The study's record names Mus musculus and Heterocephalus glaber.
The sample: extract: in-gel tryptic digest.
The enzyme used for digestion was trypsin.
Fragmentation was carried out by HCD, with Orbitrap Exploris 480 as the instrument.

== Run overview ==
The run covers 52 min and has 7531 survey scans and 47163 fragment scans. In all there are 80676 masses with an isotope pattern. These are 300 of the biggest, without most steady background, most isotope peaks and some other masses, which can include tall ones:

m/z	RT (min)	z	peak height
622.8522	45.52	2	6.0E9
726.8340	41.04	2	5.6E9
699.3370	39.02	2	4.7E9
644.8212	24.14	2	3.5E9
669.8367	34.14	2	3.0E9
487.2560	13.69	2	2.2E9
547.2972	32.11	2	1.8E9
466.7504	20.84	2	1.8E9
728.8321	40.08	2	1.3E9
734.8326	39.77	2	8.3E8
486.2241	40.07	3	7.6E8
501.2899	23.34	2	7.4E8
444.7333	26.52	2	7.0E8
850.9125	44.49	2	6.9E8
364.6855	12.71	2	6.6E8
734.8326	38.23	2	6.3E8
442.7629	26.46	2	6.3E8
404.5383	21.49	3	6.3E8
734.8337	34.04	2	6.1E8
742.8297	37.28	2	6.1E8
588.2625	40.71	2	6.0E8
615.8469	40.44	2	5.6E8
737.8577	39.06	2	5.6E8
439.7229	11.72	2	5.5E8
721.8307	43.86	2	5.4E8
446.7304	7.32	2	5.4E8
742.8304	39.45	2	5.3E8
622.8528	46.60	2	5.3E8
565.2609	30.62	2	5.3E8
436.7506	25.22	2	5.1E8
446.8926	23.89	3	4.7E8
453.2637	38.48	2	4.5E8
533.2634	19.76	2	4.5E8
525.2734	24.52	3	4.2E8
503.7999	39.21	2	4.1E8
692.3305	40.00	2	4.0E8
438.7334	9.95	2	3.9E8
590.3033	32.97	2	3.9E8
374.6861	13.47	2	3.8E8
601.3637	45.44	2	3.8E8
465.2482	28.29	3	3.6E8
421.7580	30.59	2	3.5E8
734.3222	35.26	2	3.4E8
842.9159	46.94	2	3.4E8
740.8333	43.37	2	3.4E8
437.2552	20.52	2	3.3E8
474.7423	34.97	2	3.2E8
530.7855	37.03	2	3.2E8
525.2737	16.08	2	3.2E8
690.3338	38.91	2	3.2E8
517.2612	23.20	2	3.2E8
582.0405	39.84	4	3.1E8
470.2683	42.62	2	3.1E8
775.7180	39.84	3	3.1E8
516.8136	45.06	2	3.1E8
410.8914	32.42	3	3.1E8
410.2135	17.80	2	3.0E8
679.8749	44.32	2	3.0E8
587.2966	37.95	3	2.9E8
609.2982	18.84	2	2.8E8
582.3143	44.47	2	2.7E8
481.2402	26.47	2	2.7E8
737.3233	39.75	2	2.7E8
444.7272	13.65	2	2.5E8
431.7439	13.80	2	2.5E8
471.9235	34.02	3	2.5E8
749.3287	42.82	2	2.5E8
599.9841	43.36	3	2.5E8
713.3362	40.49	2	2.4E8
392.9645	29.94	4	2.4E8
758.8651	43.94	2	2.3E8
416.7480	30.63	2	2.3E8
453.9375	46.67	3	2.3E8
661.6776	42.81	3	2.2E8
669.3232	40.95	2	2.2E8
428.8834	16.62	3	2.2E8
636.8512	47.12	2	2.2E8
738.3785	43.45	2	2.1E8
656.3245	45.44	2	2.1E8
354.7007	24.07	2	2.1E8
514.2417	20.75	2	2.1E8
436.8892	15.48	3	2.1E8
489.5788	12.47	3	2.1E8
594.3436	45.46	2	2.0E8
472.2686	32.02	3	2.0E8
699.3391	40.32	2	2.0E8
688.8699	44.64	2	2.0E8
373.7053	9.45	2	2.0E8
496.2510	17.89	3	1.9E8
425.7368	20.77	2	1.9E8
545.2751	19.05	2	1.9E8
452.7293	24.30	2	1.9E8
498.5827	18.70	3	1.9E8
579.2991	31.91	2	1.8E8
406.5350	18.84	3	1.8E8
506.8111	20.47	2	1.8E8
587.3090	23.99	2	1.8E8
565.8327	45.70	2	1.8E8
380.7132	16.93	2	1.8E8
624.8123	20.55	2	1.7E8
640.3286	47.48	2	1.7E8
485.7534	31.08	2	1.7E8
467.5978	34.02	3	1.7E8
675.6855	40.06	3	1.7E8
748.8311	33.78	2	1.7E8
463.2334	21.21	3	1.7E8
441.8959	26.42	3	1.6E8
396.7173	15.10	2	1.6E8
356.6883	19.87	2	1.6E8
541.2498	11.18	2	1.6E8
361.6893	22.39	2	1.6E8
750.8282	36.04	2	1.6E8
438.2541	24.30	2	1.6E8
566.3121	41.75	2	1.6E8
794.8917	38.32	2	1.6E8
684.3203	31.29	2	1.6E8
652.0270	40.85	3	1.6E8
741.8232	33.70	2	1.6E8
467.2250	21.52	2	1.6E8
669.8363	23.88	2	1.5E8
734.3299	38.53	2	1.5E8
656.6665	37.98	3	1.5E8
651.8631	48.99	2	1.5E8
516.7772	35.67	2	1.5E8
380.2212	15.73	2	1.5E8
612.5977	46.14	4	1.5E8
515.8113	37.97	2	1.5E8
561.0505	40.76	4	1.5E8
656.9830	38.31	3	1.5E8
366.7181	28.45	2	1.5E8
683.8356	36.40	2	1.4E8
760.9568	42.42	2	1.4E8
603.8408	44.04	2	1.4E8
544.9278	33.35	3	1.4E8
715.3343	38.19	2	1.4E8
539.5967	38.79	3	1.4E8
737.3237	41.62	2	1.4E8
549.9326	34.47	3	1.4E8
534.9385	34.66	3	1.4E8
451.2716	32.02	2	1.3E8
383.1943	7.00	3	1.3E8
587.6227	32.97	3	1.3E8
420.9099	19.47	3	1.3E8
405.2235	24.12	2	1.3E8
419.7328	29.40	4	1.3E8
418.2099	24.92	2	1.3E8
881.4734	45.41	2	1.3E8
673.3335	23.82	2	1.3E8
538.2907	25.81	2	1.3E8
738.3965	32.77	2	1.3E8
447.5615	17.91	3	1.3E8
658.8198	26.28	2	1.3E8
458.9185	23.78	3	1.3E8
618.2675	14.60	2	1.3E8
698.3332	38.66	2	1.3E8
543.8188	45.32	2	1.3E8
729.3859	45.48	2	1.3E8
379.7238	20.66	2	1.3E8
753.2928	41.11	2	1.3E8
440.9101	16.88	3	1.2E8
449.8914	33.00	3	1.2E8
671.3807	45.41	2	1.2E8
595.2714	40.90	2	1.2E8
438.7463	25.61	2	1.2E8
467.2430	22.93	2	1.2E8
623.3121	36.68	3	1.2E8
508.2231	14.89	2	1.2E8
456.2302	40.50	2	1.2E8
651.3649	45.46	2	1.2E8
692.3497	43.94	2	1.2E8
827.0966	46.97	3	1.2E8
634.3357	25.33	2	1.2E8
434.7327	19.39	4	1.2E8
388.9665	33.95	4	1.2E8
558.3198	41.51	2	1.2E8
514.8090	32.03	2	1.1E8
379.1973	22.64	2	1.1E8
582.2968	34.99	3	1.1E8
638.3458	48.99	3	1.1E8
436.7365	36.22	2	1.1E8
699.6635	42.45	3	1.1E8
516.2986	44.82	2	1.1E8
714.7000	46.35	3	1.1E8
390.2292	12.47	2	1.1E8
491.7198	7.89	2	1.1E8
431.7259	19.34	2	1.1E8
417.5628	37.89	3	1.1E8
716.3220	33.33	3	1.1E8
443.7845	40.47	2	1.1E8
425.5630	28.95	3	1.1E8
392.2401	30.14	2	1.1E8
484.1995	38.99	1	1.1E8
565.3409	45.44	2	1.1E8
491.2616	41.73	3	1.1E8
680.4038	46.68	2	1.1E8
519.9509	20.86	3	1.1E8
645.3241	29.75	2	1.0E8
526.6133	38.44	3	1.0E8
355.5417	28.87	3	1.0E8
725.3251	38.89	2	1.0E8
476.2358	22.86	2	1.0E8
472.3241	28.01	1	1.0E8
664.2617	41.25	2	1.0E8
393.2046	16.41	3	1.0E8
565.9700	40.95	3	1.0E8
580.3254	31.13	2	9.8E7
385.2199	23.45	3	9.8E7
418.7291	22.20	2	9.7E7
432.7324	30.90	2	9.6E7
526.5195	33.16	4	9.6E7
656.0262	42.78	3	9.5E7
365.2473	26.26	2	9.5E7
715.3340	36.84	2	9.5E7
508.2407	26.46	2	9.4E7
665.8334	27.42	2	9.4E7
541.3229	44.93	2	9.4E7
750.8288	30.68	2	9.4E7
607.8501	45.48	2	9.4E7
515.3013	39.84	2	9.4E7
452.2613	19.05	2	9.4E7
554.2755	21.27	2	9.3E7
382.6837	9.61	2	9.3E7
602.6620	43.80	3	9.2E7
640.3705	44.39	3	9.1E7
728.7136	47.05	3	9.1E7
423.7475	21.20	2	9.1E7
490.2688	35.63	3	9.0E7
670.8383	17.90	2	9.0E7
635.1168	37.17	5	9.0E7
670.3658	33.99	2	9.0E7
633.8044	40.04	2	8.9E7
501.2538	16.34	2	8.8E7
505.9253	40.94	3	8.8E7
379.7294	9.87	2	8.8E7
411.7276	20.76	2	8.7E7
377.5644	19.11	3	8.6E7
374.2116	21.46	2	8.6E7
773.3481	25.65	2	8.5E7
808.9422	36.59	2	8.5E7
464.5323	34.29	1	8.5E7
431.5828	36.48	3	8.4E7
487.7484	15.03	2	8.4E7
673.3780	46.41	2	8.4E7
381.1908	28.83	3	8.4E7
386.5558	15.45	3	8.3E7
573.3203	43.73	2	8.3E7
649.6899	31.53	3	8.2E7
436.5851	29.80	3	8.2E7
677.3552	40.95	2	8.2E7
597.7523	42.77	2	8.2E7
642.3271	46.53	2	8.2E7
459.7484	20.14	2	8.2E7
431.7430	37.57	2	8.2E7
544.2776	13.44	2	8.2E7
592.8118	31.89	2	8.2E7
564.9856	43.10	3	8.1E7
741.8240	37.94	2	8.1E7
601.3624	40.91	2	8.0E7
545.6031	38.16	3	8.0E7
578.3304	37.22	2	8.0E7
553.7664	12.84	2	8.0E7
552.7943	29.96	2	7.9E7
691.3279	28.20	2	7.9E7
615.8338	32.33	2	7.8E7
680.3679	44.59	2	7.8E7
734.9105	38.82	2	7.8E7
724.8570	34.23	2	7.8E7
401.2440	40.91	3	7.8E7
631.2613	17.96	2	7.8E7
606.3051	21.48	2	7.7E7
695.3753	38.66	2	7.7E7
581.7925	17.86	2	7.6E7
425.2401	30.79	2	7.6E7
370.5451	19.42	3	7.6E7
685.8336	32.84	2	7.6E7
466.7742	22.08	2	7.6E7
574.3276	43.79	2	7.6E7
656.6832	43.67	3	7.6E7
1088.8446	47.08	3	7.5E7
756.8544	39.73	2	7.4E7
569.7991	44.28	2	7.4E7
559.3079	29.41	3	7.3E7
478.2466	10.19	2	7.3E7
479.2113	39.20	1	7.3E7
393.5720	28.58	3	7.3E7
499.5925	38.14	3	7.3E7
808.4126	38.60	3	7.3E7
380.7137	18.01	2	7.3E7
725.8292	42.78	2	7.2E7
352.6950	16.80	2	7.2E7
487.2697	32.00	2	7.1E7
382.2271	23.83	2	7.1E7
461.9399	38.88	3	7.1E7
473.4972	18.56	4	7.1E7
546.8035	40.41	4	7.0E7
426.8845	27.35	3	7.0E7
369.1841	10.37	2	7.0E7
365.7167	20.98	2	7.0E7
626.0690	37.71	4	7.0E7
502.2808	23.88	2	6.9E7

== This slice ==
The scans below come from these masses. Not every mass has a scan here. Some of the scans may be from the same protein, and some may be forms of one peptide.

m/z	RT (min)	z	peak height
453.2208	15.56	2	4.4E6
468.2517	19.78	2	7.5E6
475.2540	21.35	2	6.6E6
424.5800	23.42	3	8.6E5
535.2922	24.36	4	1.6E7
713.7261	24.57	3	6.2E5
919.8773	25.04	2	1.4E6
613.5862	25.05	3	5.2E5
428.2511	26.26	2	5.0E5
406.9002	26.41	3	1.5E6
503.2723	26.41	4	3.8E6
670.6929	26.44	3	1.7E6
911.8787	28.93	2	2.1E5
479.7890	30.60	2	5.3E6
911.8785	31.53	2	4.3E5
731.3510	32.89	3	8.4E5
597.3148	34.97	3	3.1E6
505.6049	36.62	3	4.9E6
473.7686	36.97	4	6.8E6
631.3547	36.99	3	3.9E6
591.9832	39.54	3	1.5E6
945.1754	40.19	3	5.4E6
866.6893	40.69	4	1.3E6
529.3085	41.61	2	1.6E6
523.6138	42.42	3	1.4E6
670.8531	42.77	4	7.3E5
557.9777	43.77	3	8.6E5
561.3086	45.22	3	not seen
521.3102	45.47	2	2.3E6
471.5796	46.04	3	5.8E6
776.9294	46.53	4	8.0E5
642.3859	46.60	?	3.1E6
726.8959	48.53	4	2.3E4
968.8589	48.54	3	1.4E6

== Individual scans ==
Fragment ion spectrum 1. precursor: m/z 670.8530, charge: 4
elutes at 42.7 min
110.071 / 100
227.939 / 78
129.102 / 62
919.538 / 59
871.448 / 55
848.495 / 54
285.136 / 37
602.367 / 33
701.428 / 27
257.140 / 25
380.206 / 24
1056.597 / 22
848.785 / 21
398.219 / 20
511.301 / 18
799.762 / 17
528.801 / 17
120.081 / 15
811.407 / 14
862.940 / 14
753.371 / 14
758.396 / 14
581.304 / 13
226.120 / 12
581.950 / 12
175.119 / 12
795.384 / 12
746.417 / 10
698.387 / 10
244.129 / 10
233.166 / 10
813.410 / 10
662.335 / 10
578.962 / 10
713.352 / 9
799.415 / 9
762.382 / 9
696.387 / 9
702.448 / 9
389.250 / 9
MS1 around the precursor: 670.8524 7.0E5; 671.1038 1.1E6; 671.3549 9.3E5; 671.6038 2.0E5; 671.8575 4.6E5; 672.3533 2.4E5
First choice: HFLLGQDKPEEQTTHAFVNVLTR (confident)
Source protein: Fatty acid synthase (FASN, A0A0N8EUW9, Heterocephalus glaber)
Fragment ions:
mz,ion
110.071,Imm-H
120.081,Imm-F
175.119,y1
244.129,internal-DK
257.140,a2
285.136,b2
380.206,b3-H2O
389.250,y3
398.219,b3
511.301,b4
528.801,y9++
581.304,y15+++
602.367,y5
662.335,y17+++
696.387,b6
701.428,y6
753.371,b13-H2O++
758.396,y13++
762.382,b13++
799.415,y21+++
811.407,b7
848.495,y7
862.940,y15-NH3++
871.448,y15++
919.538,y8
1056.597,y9

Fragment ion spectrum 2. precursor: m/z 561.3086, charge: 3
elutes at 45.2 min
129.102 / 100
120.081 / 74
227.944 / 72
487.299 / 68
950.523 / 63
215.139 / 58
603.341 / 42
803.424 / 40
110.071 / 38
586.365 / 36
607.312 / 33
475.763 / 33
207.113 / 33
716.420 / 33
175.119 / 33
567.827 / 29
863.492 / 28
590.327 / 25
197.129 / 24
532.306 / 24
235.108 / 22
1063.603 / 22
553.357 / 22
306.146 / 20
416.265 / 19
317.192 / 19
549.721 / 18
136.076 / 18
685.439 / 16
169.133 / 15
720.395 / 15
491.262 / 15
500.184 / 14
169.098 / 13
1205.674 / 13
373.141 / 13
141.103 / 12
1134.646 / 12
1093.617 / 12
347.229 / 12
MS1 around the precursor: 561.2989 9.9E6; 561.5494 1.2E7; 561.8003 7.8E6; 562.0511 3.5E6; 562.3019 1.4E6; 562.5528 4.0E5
First choice: ELSFAALSFYHKLR (confident)
Source protein: Fatty acid synthase (FASN, A0A0N8EUW9, Heterocephalus glaber)
Fragment ions:
mz,ion
110.071,Imm-H
120.081,Imm-F
136.076,Imm-Y
175.119,y1
207.113,internal-SF-CO
215.139,a2
235.108,internal-SF
306.146,internal-SFA
475.763,y7++
532.306,y8++
553.357,y4
567.827,y9++
603.341,y10++
716.420,y5
720.395,y12++
863.492,y6
950.523,y7
1063.603,y8
1134.646,y9
1205.674,y10

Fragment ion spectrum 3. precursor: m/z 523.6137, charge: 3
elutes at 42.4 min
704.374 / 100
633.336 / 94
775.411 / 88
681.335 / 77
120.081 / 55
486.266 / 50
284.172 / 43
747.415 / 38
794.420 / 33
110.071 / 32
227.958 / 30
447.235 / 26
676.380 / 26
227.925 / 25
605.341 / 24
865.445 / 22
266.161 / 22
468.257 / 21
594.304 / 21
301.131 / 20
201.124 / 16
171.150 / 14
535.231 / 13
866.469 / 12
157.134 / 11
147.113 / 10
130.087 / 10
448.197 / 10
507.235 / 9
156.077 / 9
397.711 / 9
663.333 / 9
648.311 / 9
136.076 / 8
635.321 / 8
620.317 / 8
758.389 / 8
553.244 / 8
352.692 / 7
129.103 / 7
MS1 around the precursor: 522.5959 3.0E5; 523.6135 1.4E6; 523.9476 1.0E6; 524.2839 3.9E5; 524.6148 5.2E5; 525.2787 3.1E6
First choice: RELSFAALSFYHK (confident)
Source protein: Fatty acid synthase (FASN, A0A0N8EUW9, Heterocephalus glaber)
Fragment ions:
mz,ion
110.071,Imm-H
120.081,Imm-F
129.103,y1-H2O
130.087,y1-NH3
136.076,Imm-Y
147.113,y1
201.124,internal-LS
266.161,y2-H2O
284.172,y2
301.131,internal-YH
352.692,b6++
397.711,y6++
447.235,y3
448.197,internal-FYH
468.257,b4-H2O
486.266,b4
535.231,internal-SFYH
594.304,y4
605.341,a5
633.336,b5
676.380,a6
681.335,y5
704.374,b6
747.415,a7
758.389,b7-NH3
775.411,b7
794.420,y6

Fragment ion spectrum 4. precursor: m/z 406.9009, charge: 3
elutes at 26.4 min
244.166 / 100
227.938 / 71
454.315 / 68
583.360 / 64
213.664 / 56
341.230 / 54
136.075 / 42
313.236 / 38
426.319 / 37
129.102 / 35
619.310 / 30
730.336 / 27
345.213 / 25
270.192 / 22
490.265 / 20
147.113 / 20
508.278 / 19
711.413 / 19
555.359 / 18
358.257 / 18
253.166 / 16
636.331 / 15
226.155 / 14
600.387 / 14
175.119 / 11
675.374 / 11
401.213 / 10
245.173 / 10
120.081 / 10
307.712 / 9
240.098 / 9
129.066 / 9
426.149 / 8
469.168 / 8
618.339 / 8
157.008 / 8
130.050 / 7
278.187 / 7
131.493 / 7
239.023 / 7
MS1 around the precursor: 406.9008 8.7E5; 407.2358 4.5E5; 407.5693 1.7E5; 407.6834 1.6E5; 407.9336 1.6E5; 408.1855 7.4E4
First choice: LRAIEQYTPK (confident)
Source protein: Fatty acid synthase (FASN, A0A0N8EUW9, Heterocephalus glaber)
Fragment ions:
mz,ion
129.102,y1-H2O
136.075,Imm-Y
147.113,y1
226.155,y2-H2O
244.166,y2
253.166,b2-NH3
270.192,b2
313.236,a3
341.230,b3
345.213,y3
426.319,a4
454.315,b4
490.265,y4-H2O
508.278,y4
555.359,a5
583.360,b5
619.310,y5-NH3
636.331,y5
711.413,b6

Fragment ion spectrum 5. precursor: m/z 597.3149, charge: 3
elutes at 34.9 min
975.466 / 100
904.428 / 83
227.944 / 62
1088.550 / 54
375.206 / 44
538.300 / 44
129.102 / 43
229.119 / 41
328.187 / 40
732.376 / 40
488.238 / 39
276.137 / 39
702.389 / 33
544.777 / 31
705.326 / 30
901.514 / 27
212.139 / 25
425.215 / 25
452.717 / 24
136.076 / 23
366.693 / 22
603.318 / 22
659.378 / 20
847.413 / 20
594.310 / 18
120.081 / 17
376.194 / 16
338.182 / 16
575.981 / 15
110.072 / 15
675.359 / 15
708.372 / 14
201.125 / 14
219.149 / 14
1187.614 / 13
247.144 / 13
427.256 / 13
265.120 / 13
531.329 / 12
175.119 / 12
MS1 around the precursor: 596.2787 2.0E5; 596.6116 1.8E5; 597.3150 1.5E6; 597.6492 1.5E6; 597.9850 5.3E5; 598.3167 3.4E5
First choice: M(+15.99)KVVEVLAGDGHLYSR (confident)
Source protein: Fatty acid synthase (FASN, A0A0N8EUW9, Heterocephalus glaber)
Fragment ions:
mz,ion
110.072,Imm-H
136.076,Imm-Y
175.119,y1
201.125,internal-VE-CO
212.139,b2-CH4SO
229.119,internal-VE
276.137,b2
328.187,internal-VVE
338.182,y5++
366.693,y6++
375.206,b3
425.215,y3
427.256,internal-VVEV
452.717,y8++
488.238,y9++
538.300,y4
544.777,y10++
575.981,precursor-CH4SO+++
594.310,y11++
603.318,b5
675.359,y5
702.389,b6
708.372,y13++
732.376,y6
847.413,y7
904.428,y8
975.466,y9
1088.550,y10
1187.614,y11

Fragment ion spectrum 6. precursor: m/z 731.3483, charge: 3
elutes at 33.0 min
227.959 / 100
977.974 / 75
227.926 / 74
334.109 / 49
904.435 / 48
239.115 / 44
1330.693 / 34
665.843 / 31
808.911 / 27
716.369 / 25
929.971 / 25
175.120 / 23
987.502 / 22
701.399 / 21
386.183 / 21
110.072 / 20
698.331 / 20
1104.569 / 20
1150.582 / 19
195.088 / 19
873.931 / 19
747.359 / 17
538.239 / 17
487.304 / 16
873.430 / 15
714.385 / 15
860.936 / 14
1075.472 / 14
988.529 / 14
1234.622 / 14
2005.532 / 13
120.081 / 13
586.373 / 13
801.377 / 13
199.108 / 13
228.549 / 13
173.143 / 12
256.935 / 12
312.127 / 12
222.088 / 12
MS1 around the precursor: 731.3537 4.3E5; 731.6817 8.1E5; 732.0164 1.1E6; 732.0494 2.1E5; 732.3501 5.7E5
First choice: DAM(+15.99)LEGQTPEQFQDVSRPK (confident)
Source protein: Fatty acid synthase (FASN, A0A0N8EUW9, Heterocephalus glaber)
Fragment ions:
mz,ion
120.081,Imm-F
334.109,b3
487.304,y4
586.373,y5
665.843,y11++
701.399,y6
716.369,y12++
808.911,y14++
873.430,y15++
873.931,y15++ isotope
929.971,y16++
1104.569,y9
1330.693,y11

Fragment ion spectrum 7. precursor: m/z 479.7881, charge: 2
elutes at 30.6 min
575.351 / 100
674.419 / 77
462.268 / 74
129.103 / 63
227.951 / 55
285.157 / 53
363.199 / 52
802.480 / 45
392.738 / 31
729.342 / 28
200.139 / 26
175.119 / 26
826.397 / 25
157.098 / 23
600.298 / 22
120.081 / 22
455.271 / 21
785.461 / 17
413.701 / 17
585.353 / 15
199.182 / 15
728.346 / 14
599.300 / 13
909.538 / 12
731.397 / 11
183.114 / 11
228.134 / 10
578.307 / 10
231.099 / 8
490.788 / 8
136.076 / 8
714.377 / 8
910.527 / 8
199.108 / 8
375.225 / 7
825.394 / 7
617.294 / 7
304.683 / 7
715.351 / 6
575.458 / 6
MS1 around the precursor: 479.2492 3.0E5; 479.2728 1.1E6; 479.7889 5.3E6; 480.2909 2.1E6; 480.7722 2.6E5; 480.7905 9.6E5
First choice: GVQVLVSTR (confident)
Source protein: Fatty acid synthase (FASN, A0A0N8EUW9, Heterocephalus glaber)
Fragment ions:
mz,ion
129.103,a2
157.098,b2
175.119,y1
200.139,internal-VQ-CO
228.134,internal-VQ
285.157,b3
363.199,y3
392.738,y7-H2O++
462.268,y4
575.351,y5
674.419,y6
802.480,y7

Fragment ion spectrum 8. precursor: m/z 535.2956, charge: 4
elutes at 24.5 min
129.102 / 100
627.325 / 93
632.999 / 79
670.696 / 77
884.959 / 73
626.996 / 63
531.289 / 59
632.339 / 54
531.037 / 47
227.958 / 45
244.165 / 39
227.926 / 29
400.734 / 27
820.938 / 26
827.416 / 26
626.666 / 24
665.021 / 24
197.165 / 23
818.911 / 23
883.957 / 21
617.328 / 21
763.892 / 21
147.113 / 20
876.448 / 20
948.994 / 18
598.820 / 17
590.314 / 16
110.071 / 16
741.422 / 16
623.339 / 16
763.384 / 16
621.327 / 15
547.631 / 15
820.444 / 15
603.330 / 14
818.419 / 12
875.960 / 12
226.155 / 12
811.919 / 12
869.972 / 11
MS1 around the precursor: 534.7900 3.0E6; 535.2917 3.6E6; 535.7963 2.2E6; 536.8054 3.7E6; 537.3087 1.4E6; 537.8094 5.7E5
First choice: KLQELSSRPSPDRELASPK (confident)
Source protein: Fatty acid synthase (FASN, A0A0N8EUW9, Heterocephalus glaber)
Fragment ions:
mz,ion
129.102,y1-H2O
147.113,y1
226.155,y2-H2O
244.165,y2
400.734,y7++
531.037,precursor-NH3++++
531.289,precursor-NH3++++ isotope
590.314,y16+++
598.820,y11++
603.330,b16+++
632.339,b17+++
632.999,y17+++
670.696,y18+++
763.892,y14++
811.919,y15-NH3++
820.444,y15++
875.960,y16-H2O++
876.448,y16-NH3++
884.959,y16++
948.994,y17++

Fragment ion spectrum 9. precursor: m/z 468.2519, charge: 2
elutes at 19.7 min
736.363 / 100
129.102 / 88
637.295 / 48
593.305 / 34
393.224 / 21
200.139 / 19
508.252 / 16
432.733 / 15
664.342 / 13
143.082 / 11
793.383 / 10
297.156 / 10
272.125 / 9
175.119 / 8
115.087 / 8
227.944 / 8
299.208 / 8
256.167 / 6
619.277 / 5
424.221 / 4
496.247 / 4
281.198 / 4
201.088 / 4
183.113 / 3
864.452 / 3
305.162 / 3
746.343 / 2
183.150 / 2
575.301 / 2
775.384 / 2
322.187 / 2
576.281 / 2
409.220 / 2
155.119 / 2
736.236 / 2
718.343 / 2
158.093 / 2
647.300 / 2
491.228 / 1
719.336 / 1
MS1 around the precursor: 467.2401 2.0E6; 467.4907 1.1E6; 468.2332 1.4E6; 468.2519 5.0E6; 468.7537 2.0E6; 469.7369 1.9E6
First choice: AKVEDAFR (confident)
Source protein: Fatty acid synthase (FASN, A0A0N8EUW9, Heterocephalus glaber)
Fragment ions:
mz,ion
158.093,y1-NH3
175.119,y1
183.113,b2-NH3
200.139,b2
281.198,b3-H2O
299.208,b3
305.162,y2-NH3
322.187,y2
393.224,y3
424.221,y7-NH3++
432.733,y7++
491.228,y4-NH3
508.252,y4
637.295,y5
719.336,y6-NH3
736.363,y6
864.452,y7

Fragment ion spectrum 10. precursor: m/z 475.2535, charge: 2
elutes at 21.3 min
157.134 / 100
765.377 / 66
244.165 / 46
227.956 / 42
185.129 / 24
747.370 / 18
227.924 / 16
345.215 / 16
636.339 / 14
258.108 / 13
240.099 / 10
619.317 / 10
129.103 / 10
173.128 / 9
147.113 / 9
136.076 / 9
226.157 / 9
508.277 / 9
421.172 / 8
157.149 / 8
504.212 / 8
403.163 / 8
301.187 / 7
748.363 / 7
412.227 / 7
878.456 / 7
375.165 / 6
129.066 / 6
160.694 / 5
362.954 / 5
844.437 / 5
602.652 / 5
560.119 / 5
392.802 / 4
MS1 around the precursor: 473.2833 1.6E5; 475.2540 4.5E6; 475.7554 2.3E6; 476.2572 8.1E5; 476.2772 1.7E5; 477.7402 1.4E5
Relative to scan 4, this peptide measures about 269.19 Da lighter. Shared peaks include scan 4's y1, y2, y3, y4 and y5. Shifted by that mass: scan 4's b4 to 185.129 (b2 here).
First choice: AIEQYTPK (confident)
Source protein: Fatty acid synthase (FASN, A0A0N8EUW9, Heterocephalus glaber)
Fragment ions:
mz,ion
129.103,y1-H2O
136.076,Imm-Y
147.113,y1
157.134,a2
185.129,b2
226.157,y2-H2O
240.099,internal-EQ-H2O
244.165,y2
258.108,internal-EQ
345.215,y3
403.163,internal-EQY-H2O
421.172,internal-EQY
508.277,y4
619.317,y5-NH3
636.339,y5
747.370,y6-H2O
748.363,y6-NH3
765.377,y6
878.456,y7

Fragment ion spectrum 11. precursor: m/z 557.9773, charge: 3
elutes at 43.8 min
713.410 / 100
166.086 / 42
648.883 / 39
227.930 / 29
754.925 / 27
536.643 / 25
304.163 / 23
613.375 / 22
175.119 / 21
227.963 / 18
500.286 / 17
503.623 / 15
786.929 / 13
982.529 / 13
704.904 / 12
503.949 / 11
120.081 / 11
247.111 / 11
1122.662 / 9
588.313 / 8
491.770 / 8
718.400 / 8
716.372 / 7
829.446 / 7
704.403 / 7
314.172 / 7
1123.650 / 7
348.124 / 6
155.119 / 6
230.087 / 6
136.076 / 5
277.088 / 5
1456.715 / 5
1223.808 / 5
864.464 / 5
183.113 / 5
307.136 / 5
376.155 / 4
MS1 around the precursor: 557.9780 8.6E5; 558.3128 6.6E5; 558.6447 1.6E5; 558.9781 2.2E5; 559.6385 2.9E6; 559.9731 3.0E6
First choice: VM(+15.99)EALLPLRSLEER (confident)
Source protein: Fatty acid synthase (FASN, A0A0N8EUW9, Heterocephalus glaber)
Fragment ions:
mz,ion
175.119,y1
183.113,b2-CH4SO
247.111,b2
277.088,internal-M(+15.99)E
304.163,y2
314.172,internal-EAL
348.124,internal-M(+15.99)EA
376.155,b3
491.770,y8-NH3++
500.286,y8++
536.643,precursor-CH4SO+++
613.375,y10++
648.883,y11++
704.403,y12-H2O++
704.904,y12-NH3++
713.410,y12++
754.925,y13-CH4SO++
786.929,y13++
982.529,y8-NH3

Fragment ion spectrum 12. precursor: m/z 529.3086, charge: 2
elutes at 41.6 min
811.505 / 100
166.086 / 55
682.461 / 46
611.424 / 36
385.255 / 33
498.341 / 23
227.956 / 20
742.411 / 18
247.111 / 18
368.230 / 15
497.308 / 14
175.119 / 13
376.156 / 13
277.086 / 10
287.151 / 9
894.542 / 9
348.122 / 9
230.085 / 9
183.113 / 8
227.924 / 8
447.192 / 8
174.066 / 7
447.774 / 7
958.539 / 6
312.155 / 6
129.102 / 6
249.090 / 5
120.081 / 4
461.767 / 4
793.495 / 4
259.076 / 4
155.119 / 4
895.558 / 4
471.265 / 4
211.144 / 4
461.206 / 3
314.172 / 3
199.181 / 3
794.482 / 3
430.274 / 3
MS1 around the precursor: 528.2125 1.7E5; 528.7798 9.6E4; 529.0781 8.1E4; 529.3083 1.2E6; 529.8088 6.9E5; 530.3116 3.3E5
Compared with scan 11, the neutral mass is about 614.31 Da lighter. Shared peaks include scan 11's b2, b3 and y1.
First choice: VM(+15.99)EALLPLR (confident)
Source protein: Fatty acid synthase (FASN, A0A0N8EUW9, Heterocephalus glaber)
Fragment ions:
mz,ion
175.119,y1
183.113,b2-CH4SO
211.144,internal-LP
247.111,b2
249.090,internal-M(+15.99)E-CO
259.076,internal-M(+15.99)E-H2O
277.086,internal-M(+15.99)E
312.155,b3-CH4SO
314.172,internal-EAL
348.122,internal-M(+15.99)EA
368.230,y3-NH3
376.156,b3
385.255,y3
447.192,b4
461.206,internal-M(+15.99)EAL
471.265,y8-NH3++
497.308,precursor-CH4SO++
498.341,y4
611.424,y5
682.461,y6
793.495,y7-H2O
794.482,y7-NH3
811.505,y7
894.542,y8-CH4SO
958.539,y8

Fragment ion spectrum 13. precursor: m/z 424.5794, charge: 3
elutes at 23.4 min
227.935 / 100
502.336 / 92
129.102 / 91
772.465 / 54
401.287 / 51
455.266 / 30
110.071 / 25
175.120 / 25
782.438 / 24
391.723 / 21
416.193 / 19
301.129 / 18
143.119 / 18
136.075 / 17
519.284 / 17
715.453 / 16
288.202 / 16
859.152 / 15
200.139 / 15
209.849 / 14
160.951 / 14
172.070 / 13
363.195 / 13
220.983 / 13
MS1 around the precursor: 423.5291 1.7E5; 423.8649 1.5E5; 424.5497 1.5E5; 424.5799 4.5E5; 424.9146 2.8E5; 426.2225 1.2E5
First choice: AKYHGNVTLLR (confident)
Source protein: Fatty acid synthase (FASN, A0A0N8EUW9, Heterocephalus glaber)
Fragment ions:
mz,ion
110.071,Imm-H
136.075,Imm-Y
172.070,internal-GN
175.120,y1
200.139,b2
288.202,y2
301.129,internal-YH
401.287,y3
455.266,y8++
502.336,y4
715.453,y6
772.465,y7

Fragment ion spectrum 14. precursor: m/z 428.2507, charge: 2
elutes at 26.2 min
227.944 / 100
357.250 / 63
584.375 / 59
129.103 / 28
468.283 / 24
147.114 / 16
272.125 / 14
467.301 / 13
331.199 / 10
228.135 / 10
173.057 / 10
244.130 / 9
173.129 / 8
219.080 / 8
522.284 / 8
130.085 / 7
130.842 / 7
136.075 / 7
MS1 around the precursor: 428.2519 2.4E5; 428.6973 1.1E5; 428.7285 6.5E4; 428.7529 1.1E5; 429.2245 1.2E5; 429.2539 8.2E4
First choice: DGVVQPLK (likely)
Source protein: Fatty acid synthase (FASN, A0A0N8EUW9, Heterocephalus glaber), if the peptide is right
Fragment ions:
mz,ion
129.103,y1-H2O
130.085,y1-NH3
147.114,y1
173.057,b2
228.135,internal-VQ
244.130,a3
272.125,b3
357.250,y3
467.301,y4-H2O
468.283,y4-NH3
584.375,y5

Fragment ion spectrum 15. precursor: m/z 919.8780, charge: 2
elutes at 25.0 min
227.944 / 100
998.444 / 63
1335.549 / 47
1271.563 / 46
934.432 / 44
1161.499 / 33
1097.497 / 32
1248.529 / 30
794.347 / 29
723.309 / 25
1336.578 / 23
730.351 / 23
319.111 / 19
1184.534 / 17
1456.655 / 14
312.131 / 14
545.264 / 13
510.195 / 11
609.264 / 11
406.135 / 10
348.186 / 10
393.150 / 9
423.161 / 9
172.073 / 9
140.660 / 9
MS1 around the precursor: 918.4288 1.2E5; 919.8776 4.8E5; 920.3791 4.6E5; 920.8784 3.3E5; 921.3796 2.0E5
First choice: GNM(+15.99)GQSSYGFANSAM(+15.99)ER (confident)
Source protein: Fatty acid synthase (FASN, A0A0N8EUW9, Heterocephalus glaber)
Fragment ions:
mz,ion
172.073,b2
312.131,b4-CH4SO
319.111,b3
545.264,y5-CH4SO
609.264,y5
723.309,y6
730.351,y7-CH4SO
794.347,y7
934.432,y9-CH4SO
998.444,y9
1097.497,y10-CH4SO
1161.499,y10
1184.534,y11-CH4SO
1248.529,y11
1271.563,y12-CH4SO
1335.549,y12

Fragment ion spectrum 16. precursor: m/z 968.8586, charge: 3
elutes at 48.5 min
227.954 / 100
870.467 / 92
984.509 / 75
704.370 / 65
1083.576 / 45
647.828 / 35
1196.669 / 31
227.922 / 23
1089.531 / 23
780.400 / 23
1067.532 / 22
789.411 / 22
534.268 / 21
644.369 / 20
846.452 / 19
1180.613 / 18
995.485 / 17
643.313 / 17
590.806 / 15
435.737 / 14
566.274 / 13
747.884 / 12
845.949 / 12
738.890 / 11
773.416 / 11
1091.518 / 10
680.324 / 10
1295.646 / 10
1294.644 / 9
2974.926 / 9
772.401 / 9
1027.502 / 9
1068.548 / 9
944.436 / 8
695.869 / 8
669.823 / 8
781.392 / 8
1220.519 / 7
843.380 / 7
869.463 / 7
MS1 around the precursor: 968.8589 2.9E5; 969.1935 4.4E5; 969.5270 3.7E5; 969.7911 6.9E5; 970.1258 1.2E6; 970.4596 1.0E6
First choice: DGSQVRPQAQLNLSTLLVNPEGPTLTR (probable)
Source protein: Fatty acid synthase (FASN, A0A0N8EUW9, Heterocephalus glaber)
Fragment ions:
mz,ion
435.737,y8++
534.268,b10++
590.806,b11++
643.313,b6
644.369,y6
647.828,b12++
704.370,b13++
747.884,b14++
773.416,y7
789.411,b15-H2O++
845.949,b16-H2O++
846.452,b16-H2O++ isotope
870.467,y8
984.509,y9
1067.532,b10
1083.576,y10
1180.613,b11
1196.669,y11
1294.644,b12
1295.646,b12 isotope

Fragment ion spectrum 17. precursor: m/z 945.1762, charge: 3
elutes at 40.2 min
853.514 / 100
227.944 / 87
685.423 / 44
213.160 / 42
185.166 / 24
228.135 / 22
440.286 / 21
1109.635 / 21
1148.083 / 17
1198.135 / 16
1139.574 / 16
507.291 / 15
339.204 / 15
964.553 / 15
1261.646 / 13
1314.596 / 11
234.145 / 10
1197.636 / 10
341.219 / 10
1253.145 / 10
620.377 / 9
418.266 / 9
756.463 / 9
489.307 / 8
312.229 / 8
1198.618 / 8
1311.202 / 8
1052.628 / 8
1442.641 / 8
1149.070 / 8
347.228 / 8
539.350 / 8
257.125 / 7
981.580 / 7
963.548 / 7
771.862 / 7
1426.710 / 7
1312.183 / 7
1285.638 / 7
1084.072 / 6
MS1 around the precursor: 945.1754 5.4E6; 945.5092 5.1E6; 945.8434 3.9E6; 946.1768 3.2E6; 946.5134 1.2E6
First choice: VLVQVQEEERESGLQGAQPAPVAAISK (confident)
Source protein: Fatty acid synthase (FASN, A0A0N8EUW9, Heterocephalus glaber)
Fragment ions:
mz,ion
185.166,a2
213.160,b2
228.135,internal-VQ
234.145,y2
257.125,internal-QGA
312.229,b3
339.204,internal-APVA
341.219,internal-LVQ
347.228,y3
418.266,y4
440.286,b4
489.307,y5
507.291,internal-PAPVAA
539.350,b5
685.423,y7
756.463,y8
853.514,y9
963.548,y10-H2O
964.553,y10-NH3
981.580,y10
1052.628,y11
1084.072,y21++
1109.635,y12
1139.574,y22-NH3++
1148.083,y22++
1197.636,y23++
1198.135,y23++ isotope
1253.145,y24-NH3++
1261.646,y24++
1311.202,y25++
1426.710,b12

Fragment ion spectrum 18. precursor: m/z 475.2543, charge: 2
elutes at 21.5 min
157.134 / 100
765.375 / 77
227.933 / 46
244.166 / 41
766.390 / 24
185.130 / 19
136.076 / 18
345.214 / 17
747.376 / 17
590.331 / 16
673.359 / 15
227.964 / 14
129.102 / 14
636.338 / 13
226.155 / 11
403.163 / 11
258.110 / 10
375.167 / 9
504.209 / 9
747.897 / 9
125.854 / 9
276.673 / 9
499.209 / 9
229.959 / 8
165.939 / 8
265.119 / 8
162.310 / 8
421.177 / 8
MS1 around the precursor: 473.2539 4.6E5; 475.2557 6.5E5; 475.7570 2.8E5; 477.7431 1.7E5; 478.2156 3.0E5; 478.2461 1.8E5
The same precursor as scan 10 and at about the same time. The peaks in common include scan 10's b2, y2, y3, y5 and y6.
First choice: AIEQYTPK (confident)
Source protein: Fatty acid synthase (FASN, A0A0N8EUW9, Heterocephalus glaber)
Fragment ions:
mz,ion
129.102,y1-H2O
136.076,Imm-Y
157.134,a2
185.130,b2
226.155,y2-H2O
244.166,y2
258.110,internal-EQ
265.119,internal-YT
345.214,y3
403.163,internal-EQY-H2O
421.177,internal-EQY
636.338,y5
747.376,y6-H2O
765.375,y6

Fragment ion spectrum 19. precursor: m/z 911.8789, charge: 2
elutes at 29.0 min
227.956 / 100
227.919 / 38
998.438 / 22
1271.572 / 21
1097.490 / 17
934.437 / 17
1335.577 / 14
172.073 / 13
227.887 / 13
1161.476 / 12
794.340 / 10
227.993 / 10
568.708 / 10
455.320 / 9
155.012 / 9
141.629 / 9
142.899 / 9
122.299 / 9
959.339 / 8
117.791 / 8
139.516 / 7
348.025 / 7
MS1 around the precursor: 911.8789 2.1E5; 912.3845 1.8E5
Relative to scan 15, this peptide measures about 16.00 Da lighter. Shared peaks include scan 15's b2, y7, y9 and y12.
First choice: GNMGQSSYGFANSAM(+15.99)ER (probable)
Source protein: Fatty acid synthase (FASN, A0A0N8EUW9, Heterocephalus glaber)
Fragment ions:
mz,ion
172.073,b2
794.340,y7
934.437,y9-CH4SO
998.438,y9
1271.572,y12-CH4SO
1335.577,y12

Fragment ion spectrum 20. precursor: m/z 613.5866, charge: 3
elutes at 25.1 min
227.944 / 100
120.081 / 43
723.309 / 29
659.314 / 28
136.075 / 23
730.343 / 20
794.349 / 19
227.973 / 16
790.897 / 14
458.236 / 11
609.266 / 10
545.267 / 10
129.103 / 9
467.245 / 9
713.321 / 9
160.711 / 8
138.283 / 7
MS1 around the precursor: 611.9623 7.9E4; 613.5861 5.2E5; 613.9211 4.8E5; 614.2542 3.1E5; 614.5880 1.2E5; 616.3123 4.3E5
Same neutral mass as scan 15, in a different charge state and at about the same time. Shared peaks include scan 15's y5, y6 and y7.
First choice: GNM(+15.99)GQSSYGFANSAM(+15.99)ER (possible)
Source protein: Fatty acid synthase (FASN, A0A0N8EUW9, Heterocephalus glaber), if the peptide is right
Fragment ions:
mz,ion
120.081,Imm-F
136.075,Imm-Y
458.236,y4-CH4SO
545.267,y5-CH4SO
609.266,y5
659.314,y6-CH4SO
723.309,y6
730.343,y7-CH4SO
794.349,y7

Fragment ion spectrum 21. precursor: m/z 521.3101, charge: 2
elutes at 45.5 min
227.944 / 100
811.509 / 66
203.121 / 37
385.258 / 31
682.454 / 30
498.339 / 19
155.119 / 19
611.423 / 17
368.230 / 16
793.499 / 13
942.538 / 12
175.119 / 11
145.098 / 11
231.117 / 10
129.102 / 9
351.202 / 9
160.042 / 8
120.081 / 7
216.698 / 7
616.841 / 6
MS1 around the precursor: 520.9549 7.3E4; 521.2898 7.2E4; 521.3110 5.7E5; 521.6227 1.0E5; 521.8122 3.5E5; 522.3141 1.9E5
Against scan 12, the neutral mass is about 16.00 Da lighter. Shared peaks include scan 12's y1, y3, y4, y5, y6 and y7. Shifted by that mass: scan 12's b2 to 231.117, y8 to 942.538.
First choice: VMEALLPLR (confident)
Source protein: Fatty acid synthase (FASN, A0A0N8EUW9, Heterocephalus glaber)
Fragment ions:
mz,ion
175.119,y1
203.121,a2
231.117,b2
368.230,y3-NH3
385.258,y3
498.339,y4
611.423,y5
682.454,y6
793.499,y7-H2O
811.509,y7
942.538,y8

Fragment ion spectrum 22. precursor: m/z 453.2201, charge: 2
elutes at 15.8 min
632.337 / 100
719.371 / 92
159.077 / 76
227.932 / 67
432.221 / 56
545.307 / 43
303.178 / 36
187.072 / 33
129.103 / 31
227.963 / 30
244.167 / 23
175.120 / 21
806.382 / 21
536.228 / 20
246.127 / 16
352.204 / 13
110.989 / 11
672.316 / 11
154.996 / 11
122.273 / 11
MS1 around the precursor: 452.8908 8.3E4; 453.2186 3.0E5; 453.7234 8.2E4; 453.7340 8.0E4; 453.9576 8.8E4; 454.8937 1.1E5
First choice: DASSLEGAR (confident)
Source protein: Fatty acid synthase (FASN, A0A0N8EUW9, Heterocephalus glaber)
Fragment ions:
mz,ion
159.077,a2
175.120,y1
187.072,b2
303.178,y3
432.221,y4
545.307,y5
632.337,y6
719.371,y7

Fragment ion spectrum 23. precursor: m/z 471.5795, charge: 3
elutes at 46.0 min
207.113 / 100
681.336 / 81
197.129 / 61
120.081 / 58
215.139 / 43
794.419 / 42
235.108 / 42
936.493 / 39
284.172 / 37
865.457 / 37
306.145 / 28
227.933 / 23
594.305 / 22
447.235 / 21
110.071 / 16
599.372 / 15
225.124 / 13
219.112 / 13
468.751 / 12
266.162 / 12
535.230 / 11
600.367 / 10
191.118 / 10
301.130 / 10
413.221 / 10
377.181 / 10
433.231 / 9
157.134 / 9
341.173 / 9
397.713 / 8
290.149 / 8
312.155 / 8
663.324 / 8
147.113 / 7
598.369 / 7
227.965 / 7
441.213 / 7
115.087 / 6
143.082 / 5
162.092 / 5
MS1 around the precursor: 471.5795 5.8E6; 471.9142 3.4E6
Against scan 3, the neutral mass is about 156.10 Da lighter. The peaks in common include scan 3's y1, y2, y3, y4, y5, y6 and y6++.
First choice: ELSFAALSFYHK (confident)
Source protein: Fatty acid synthase (FASN, A0A0N8EUW9, Heterocephalus glaber)
Fragment ions:
mz,ion
110.071,Imm-H
115.087,internal-AA-CO
120.081,Imm-F
143.082,internal-AA
147.113,y1
191.118,internal-FA-CO
207.113,internal-SF-CO
215.139,a2
219.112,internal-FA
225.124,b2-H2O
235.108,internal-SF
266.162,y2-H2O
284.172,y2
290.149,internal-FAA
301.130,internal-YH
306.145,internal-SFA
312.155,b3-H2O
341.173,y5++
377.181,internal-SFAA
397.713,y6++
433.231,y7++
447.235,y3
468.751,y8++
535.230,internal-SFYH
594.305,y4
663.324,y5-H2O
681.336,y5
794.419,y6
865.457,y7
936.493,y8

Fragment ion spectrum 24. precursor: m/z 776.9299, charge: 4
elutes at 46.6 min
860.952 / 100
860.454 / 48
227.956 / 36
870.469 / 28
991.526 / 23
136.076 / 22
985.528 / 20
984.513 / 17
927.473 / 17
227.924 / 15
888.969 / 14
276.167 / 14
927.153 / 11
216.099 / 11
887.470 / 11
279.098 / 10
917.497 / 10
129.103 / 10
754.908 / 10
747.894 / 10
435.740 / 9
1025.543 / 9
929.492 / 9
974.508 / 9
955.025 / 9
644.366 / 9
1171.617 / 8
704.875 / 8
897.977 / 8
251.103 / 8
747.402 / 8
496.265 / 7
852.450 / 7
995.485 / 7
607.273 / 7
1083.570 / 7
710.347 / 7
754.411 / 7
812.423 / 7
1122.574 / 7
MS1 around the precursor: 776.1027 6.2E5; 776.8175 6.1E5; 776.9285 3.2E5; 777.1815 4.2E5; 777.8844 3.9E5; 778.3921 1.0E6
First choice: AKDGSQVRPQAQLNLSTLLVNPEGPTLTR as its M+1 isotope (probable)
Source protein: Fatty acid synthase (FASN, A0A0N8EUW9, Heterocephalus glaber)
Fragment ions:
mz,ion
276.167,y2
435.740,y8++
644.366,y6
747.402,b14++
852.450,y8-H2O
870.469,y8
888.969,b17-H2O++
897.977,b17++
984.513,y9
1083.570,y10

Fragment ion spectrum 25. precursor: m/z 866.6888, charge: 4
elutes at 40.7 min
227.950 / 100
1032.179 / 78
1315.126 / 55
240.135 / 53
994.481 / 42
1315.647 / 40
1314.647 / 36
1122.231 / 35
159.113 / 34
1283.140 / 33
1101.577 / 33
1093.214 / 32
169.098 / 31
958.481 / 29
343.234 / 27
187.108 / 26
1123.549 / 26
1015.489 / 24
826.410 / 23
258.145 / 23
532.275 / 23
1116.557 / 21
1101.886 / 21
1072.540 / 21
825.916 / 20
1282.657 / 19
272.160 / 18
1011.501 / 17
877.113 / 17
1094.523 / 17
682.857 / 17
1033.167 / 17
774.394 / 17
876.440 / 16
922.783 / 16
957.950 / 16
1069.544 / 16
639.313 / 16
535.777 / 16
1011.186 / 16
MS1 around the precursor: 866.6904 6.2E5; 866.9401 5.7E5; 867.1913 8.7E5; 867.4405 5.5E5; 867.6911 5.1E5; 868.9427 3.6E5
First choice: VSALLNTHPM(+15.99)LQLDYTATDRHPQALEAAQDK (probable)
Source protein: Fatty acid synthase (FASN, A0A0N8EUW9, Heterocephalus glaber)
Fragment ions:
mz,ion
159.113,a2
169.098,b2-H2O
187.108,b2
240.135,b3-H2O
258.145,b3
272.160,internal-SAL
532.275,y5
535.777,y10++
774.394,y7
825.916,y15++
826.410,y15++ isotope
876.440,y16++
1015.489,y18++
1069.544,y28+++
1093.214,y29+++
1122.231,y30+++
1314.647,y23++

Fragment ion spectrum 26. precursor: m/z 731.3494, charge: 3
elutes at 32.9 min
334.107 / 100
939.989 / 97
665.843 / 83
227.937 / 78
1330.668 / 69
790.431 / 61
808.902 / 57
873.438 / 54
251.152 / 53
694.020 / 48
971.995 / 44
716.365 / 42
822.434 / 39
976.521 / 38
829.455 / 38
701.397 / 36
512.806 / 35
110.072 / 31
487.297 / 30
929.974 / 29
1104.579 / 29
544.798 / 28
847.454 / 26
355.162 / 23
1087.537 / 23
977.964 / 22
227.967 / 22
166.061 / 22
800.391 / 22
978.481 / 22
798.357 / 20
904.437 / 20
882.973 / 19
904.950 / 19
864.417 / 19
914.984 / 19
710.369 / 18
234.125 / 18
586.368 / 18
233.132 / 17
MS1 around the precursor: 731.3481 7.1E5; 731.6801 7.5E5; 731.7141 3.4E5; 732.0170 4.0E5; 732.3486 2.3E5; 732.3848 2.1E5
Same precursor as scan 6 and at about the same time. Recurring here: that scan's y6, y9, y11, y11++, y12++, y14++, y15++ and y16++.
First choice: DAM(+15.99)LEGQTPEQFQDVSRPK (confident)
Source protein: Fatty acid synthase (FASN, A0A0N8EUW9, Heterocephalus glaber)
Fragment ions:
mz,ion
334.107,b3
355.162,internal-PEQ
487.297,y4
586.368,y5
665.843,y11++
701.397,y6
716.365,y12++
800.391,y14-NH3++
808.902,y14++
829.455,y7
864.417,y15-H2O++
873.438,y15++
929.974,y16++
976.521,y8
1087.537,y9-NH3
1104.579,y9
1330.668,y11

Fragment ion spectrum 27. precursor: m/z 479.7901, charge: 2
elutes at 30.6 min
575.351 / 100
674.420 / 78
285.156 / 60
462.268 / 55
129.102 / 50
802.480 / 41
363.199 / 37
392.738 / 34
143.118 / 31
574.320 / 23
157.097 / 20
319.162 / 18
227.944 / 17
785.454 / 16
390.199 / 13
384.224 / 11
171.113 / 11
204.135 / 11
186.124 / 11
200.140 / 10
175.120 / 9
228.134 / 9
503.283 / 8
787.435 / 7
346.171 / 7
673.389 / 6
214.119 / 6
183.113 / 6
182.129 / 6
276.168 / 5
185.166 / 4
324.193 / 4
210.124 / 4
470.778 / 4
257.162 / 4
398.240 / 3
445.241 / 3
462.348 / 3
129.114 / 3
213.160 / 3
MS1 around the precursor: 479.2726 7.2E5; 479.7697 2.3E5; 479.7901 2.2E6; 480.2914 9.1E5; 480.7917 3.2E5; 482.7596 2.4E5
Same precursor as scan 7 and at about the same time. The peaks in common include scan 7's b2, b3, y1, y3, y4, y5, y6 and y7.
First choice: GVQVLVSTR (confident)
Source protein: Fatty acid synthase (FASN, A0A0N8EUW9, Heterocephalus glaber)
Fragment ions:
mz,ion
129.102,a2
129.114,Imm-R
157.097,b2
175.120,y1
185.166,internal-VL-CO
200.140,internal-VQ-CO
213.160,internal-VL
228.134,internal-VQ
257.162,a3
276.168,y2
285.156,b3
346.171,y3-NH3
363.199,y3
384.224,b4
392.738,y7-H2O++
445.241,y4-NH3
462.268,y4
470.778,precursor-H2O++
575.351,y5
674.420,y6
785.454,y7-NH3
802.480,y7

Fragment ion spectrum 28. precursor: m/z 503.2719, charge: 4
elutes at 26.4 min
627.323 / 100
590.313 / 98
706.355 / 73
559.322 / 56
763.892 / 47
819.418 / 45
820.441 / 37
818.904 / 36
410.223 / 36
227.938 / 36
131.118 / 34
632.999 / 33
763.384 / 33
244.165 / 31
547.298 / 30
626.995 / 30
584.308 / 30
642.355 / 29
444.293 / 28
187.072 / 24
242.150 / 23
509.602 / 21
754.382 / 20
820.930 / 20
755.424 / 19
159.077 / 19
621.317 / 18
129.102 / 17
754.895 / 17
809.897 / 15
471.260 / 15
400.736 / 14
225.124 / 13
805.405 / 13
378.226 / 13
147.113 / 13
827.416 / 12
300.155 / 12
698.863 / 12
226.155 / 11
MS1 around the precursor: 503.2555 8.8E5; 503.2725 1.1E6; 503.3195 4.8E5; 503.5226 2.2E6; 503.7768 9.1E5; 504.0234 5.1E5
Against scan 8, the neutral mass is about 128.09 Da lighter. Shared peaks include that scan's y1, y2, y7++, y14++, y15++, y16+++ and y17+++.
First choice: LQELSSRPSPDRELASPK (probable)
Source protein: Fatty acid synthase (FASN, A0A0N8EUW9, Heterocephalus glaber)
Fragment ions:
mz,ion
129.102,y1-H2O
147.113,y1
159.077,internal-AS
225.124,b2-NH3
226.155,y2-H2O
242.150,b2
244.165,y2
400.736,y7++
509.602,y14+++
547.298,y15+++
590.313,y16+++
632.999,y17+++
754.895,y14-H2O++
763.892,y14++
820.441,y15++
Likely also present: GEIM(+15.99)DGVIR/2 at m/z 503.26, with b2 187.072, b3 300.155, y4 444.293, y5 559.322, y6 706.355

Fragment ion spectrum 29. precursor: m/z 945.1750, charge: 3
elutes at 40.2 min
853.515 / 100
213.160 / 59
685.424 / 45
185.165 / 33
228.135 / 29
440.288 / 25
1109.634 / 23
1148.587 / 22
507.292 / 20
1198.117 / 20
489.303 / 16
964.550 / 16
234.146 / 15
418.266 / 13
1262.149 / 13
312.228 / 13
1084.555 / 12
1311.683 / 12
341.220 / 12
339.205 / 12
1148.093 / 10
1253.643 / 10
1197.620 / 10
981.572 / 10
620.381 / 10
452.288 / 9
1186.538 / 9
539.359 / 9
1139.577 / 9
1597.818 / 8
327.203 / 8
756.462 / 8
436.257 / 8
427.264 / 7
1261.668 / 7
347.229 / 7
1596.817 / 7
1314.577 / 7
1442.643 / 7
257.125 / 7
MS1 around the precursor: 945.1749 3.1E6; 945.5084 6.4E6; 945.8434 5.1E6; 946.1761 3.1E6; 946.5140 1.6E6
Same precursor as scan 17 and at about the same time. Shared peaks include that scan's y5, y7, y8, y9, y10, y12, y22++ and y23++.
First choice: VLVQVQEEERESGLQGAQPAPVAAISK (confident)
Source protein: Fatty acid synthase (FASN, A0A0N8EUW9, Heterocephalus glaber)
Fragment ions:
mz,ion
185.165,a2
213.160,b2
228.135,internal-VQ
234.146,y2
257.125,internal-QGA
312.228,b3
327.203,internal-VQV
339.205,internal-APVA
341.220,internal-LVQ
347.229,y3
418.266,y4
427.264,y9++
436.257,internal-PAPVA
440.288,b4
452.288,internal-PVAAI
489.303,y5
507.292,internal-PAPVAA
539.359,b5
685.424,y7
756.462,y8
853.515,y9
964.550,y10-NH3
981.572,y10
1109.634,y12
1139.577,y22-NH3++
1148.093,y22++
1148.587,y22++ isotope
1197.620,y23++
1198.117,y23++ isotope
1596.817,b14
1597.818,b14 isotope

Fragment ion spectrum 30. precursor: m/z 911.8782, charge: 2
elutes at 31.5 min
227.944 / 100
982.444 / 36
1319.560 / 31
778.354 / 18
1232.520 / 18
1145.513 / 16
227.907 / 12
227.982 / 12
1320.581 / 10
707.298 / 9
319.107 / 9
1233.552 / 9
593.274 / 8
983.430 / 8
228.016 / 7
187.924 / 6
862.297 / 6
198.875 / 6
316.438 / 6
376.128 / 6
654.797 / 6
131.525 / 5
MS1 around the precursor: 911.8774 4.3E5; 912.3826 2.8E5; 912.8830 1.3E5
Relative to scan 15, this peptide measures about 16.00 Da lighter. Recurring here: scan 15's b3. Shifted by that mass: that scan's y5 to 593.274, y7 to 778.354, y9 to 982.444, y10 to 1145.513, y11 to 1232.520.
First choice: GNM(+15.99)GQSSYGFANSAMER (confident)
Source protein: Fatty acid synthase (FASN, A0A0N8EUW9, Heterocephalus glaber)
Fragment ions:
mz,ion
319.107,b3
376.128,b4
593.274,y5
778.354,y7
982.444,y9
1145.513,y10
1232.520,y11
1319.560,y12

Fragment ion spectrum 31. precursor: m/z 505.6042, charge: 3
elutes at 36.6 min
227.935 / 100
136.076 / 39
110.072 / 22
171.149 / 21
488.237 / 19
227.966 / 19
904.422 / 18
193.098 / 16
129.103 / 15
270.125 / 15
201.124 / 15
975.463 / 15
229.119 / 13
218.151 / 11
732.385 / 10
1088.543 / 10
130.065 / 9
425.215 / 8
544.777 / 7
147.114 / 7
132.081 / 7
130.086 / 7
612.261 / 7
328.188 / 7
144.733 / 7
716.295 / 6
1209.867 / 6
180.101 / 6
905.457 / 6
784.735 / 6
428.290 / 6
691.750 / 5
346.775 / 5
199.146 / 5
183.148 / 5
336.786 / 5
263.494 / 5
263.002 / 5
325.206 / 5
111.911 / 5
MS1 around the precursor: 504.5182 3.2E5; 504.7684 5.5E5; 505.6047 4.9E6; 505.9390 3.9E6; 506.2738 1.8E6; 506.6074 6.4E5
Relative to scan 5, this peptide measures about 275.13 Da lighter. The peaks in common include scan 5's y3, y6, y8, y9, y9++, y10 and y10++. Moved by the same mass: scan 5's b5 to 328.188 (b3 here).
First choice: VVEVLAGDGHLYSR (confident)
Source protein: Fatty acid synthase (FASN, A0A0N8EUW9, Heterocephalus glaber)
Fragment ions:
mz,ion
110.072,Imm-H
136.076,Imm-Y
171.149,a2
199.146,b2
328.188,b3
425.215,y3
488.237,y9++
544.777,y10++
732.385,y6
904.422,y8
975.463,y9
1088.543,y10

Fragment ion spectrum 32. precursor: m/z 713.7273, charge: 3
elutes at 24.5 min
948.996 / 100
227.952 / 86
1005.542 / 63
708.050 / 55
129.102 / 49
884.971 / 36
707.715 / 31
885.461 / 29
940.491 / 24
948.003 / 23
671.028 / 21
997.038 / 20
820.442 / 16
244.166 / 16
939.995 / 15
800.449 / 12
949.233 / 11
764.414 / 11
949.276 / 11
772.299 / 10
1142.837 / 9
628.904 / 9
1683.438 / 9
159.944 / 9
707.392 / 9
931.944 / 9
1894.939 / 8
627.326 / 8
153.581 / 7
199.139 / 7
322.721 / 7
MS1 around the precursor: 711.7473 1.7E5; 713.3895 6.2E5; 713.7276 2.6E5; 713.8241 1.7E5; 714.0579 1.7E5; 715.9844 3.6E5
First choice: KLQELSSRPSPDRELASPK as its M+1 isotope (probable)
Source protein: Fatty acid synthase (FASN, A0A0N8EUW9, Heterocephalus glaber)
Fragment ions:
mz,ion
129.102,y1-H2O
244.166,y2
627.326,y6-NH3
707.392,precursor-H2O+++
707.715,precursor-NH3+++
708.050,precursor-NH3+++ isotope
800.449,y7
820.442,y15++
884.971,y16++
939.995,y17-H2O++
940.491,y17-NH3++
948.003,b17++
948.996,y17++
997.038,y18-NH3++
1005.542,y18++

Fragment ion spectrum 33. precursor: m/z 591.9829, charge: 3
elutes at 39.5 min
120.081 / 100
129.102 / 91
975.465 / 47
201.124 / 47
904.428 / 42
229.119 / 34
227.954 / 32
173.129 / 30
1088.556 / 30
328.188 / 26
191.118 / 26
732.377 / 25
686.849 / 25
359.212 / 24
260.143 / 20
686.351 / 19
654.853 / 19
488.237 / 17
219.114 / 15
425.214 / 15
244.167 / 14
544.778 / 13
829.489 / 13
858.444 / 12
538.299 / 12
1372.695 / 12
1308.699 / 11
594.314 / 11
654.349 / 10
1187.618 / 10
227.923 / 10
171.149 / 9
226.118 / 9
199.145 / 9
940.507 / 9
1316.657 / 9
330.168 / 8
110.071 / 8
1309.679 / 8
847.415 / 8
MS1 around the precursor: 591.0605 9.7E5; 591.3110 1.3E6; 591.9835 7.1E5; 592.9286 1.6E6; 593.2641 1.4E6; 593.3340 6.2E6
Compared with scan 5, this peptide measures about 16.00 Da lighter. Shared peaks include that scan's y7, y8, y9, y9++, y10, y10++, y11 and y11++. Shifted by that mass: that scan's b2 to 260.143, b3 to 359.212.
First choice: MKVVEVLAGDGHLYSR (confident)
Source protein: Fatty acid synthase (FASN, A0A0N8EUW9, Heterocephalus glaber)
Fragment ions:
mz,ion
110.071,Imm-H
260.143,b2
328.188,internal-VVE
359.212,b3
425.214,y3
488.237,y9++
538.299,y4
544.778,y10++
594.314,y11++
732.377,y6
847.415,y7
904.428,y8
975.465,y9
1088.556,y10
1187.618,y11
1316.657,y12

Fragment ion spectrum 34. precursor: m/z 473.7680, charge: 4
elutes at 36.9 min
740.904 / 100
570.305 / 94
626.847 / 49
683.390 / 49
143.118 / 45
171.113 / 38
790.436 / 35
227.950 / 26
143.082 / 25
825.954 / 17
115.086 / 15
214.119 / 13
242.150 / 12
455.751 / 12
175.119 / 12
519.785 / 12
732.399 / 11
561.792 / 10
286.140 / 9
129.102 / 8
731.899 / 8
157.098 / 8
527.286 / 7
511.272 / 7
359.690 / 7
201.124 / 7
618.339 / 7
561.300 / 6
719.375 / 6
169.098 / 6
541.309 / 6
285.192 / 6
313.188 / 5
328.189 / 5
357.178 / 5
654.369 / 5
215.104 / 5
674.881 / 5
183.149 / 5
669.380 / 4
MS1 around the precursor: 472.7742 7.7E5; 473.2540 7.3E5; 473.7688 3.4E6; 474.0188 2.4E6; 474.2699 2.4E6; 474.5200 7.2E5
First choice: VAAAVDLITQSHQGLGRR (confident)
Source protein: Fatty acid synthase (FASN, A0A0N8EUW9, Heterocephalus glaber)
Fragment ions:
mz,ion
115.086,internal-AA-CO
143.082,internal-AA
143.118,a2
171.113,b2
175.119,y1
214.119,internal-AAA
215.104,internal-VD
242.150,b3
285.192,a4
286.140,internal-AVD
313.188,b4
328.189,internal-VDL
357.178,internal-AAVD
455.751,y8++
511.272,y9-NH3++
519.785,y9++
527.286,b6
561.300,y10-H2O++
561.792,y10-NH3++
570.305,y10++
618.339,y11-NH3++
626.847,y11++
669.380,y6-NH3
674.881,y12-NH3++
683.390,y12++
731.899,y13-H2O++
732.399,y13-H2O++ isotope
740.904,y13++
790.436,y14++
825.954,y15++

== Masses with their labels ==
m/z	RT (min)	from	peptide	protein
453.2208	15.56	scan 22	DASSLEGAR	FASN
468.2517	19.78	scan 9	AKVEDAFR	FASN
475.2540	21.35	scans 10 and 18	AIEQYTPK	FASN
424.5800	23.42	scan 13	AKYHGNVTLLR	FASN
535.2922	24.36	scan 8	KLQELSSRPSPDRELASPK	FASN
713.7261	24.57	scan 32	KLQELSSRPSPDRELASPK as its M+1 isotope	FASN
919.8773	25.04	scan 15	GNM(+15.99)GQSSYGFANSAM(+15.99)ER	FASN
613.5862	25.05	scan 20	GNM(+15.99)GQSSYGFANSAM(+15.99)ER (uncertain)	FASN, if the peptide is right
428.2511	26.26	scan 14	DGVVQPLK (uncertain)	FASN, if the peptide is right
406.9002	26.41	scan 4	LRAIEQYTPK	FASN
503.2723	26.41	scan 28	LQELSSRPSPDRELASPK	FASN
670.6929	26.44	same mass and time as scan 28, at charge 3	LQELSSRPSPDRELASPK	FASN
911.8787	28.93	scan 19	GNMGQSSYGFANSAM(+15.99)ER	FASN
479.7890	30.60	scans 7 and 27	GVQVLVSTR	FASN
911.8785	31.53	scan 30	GNM(+15.99)GQSSYGFANSAMER	FASN
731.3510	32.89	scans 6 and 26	DAM(+15.99)LEGQTPEQFQDVSRPK	FASN
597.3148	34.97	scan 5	M(+15.99)KVVEVLAGDGHLYSR	FASN
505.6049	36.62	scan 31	VVEVLAGDGHLYSR	FASN
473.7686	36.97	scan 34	VAAAVDLITQSHQGLGRR	FASN
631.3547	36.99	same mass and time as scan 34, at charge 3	VAAAVDLITQSHQGLGRR	FASN
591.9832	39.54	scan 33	MKVVEVLAGDGHLYSR	FASN
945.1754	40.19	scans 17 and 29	VLVQVQEEERESGLQGAQPAPVAAISK	FASN
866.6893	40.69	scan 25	VSALLNTHPM(+15.99)LQLDYTATDRHPQALEAAQDK	FASN
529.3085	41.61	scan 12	VM(+15.99)EALLPLR	FASN
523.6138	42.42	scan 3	RELSFAALSFYHK	FASN
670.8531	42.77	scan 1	HFLLGQDKPEEQTTHAFVNVLTR	FASN
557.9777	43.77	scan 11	VM(+15.99)EALLPLRSLEER	FASN
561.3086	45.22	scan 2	ELSFAALSFYHKLR	FASN
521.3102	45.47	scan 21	VMEALLPLR	FASN
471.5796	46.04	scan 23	ELSFAALSFYHK	FASN
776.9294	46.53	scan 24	AKDGSQVRPQAQLNLSTLLVNPEGPTLTR as its M+1 isotope	FASN
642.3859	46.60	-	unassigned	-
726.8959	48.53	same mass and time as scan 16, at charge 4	DGSQVRPQAQLNLSTLLVNPEGPTLTR	FASN
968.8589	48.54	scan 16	DGSQVRPQAQLNLSTLLVNPEGPTLTR	FASN

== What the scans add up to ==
- Scans 1, 2, 3, 4, 5, 6, 7, 8, 9, 10, 11, 12, 13, 15, 16, 17, 18, 19, 21, 22, 23, 24, 25, 26, 27, 28, 29, 30, 31, 32, 33 and 34: 23 peptides of Fatty acid synthase (FASN, A0A0N8EUW9, Heterocephalus glaber). These scans cover residues 1237-1283, 1511-1533, 1829-1836, 1847-1873, 1931-1948, 1972-1990, 2022-2038, 2181-2228 and 2378-2442 of its 2506 residues. Scans 14 and 20 may belong here too.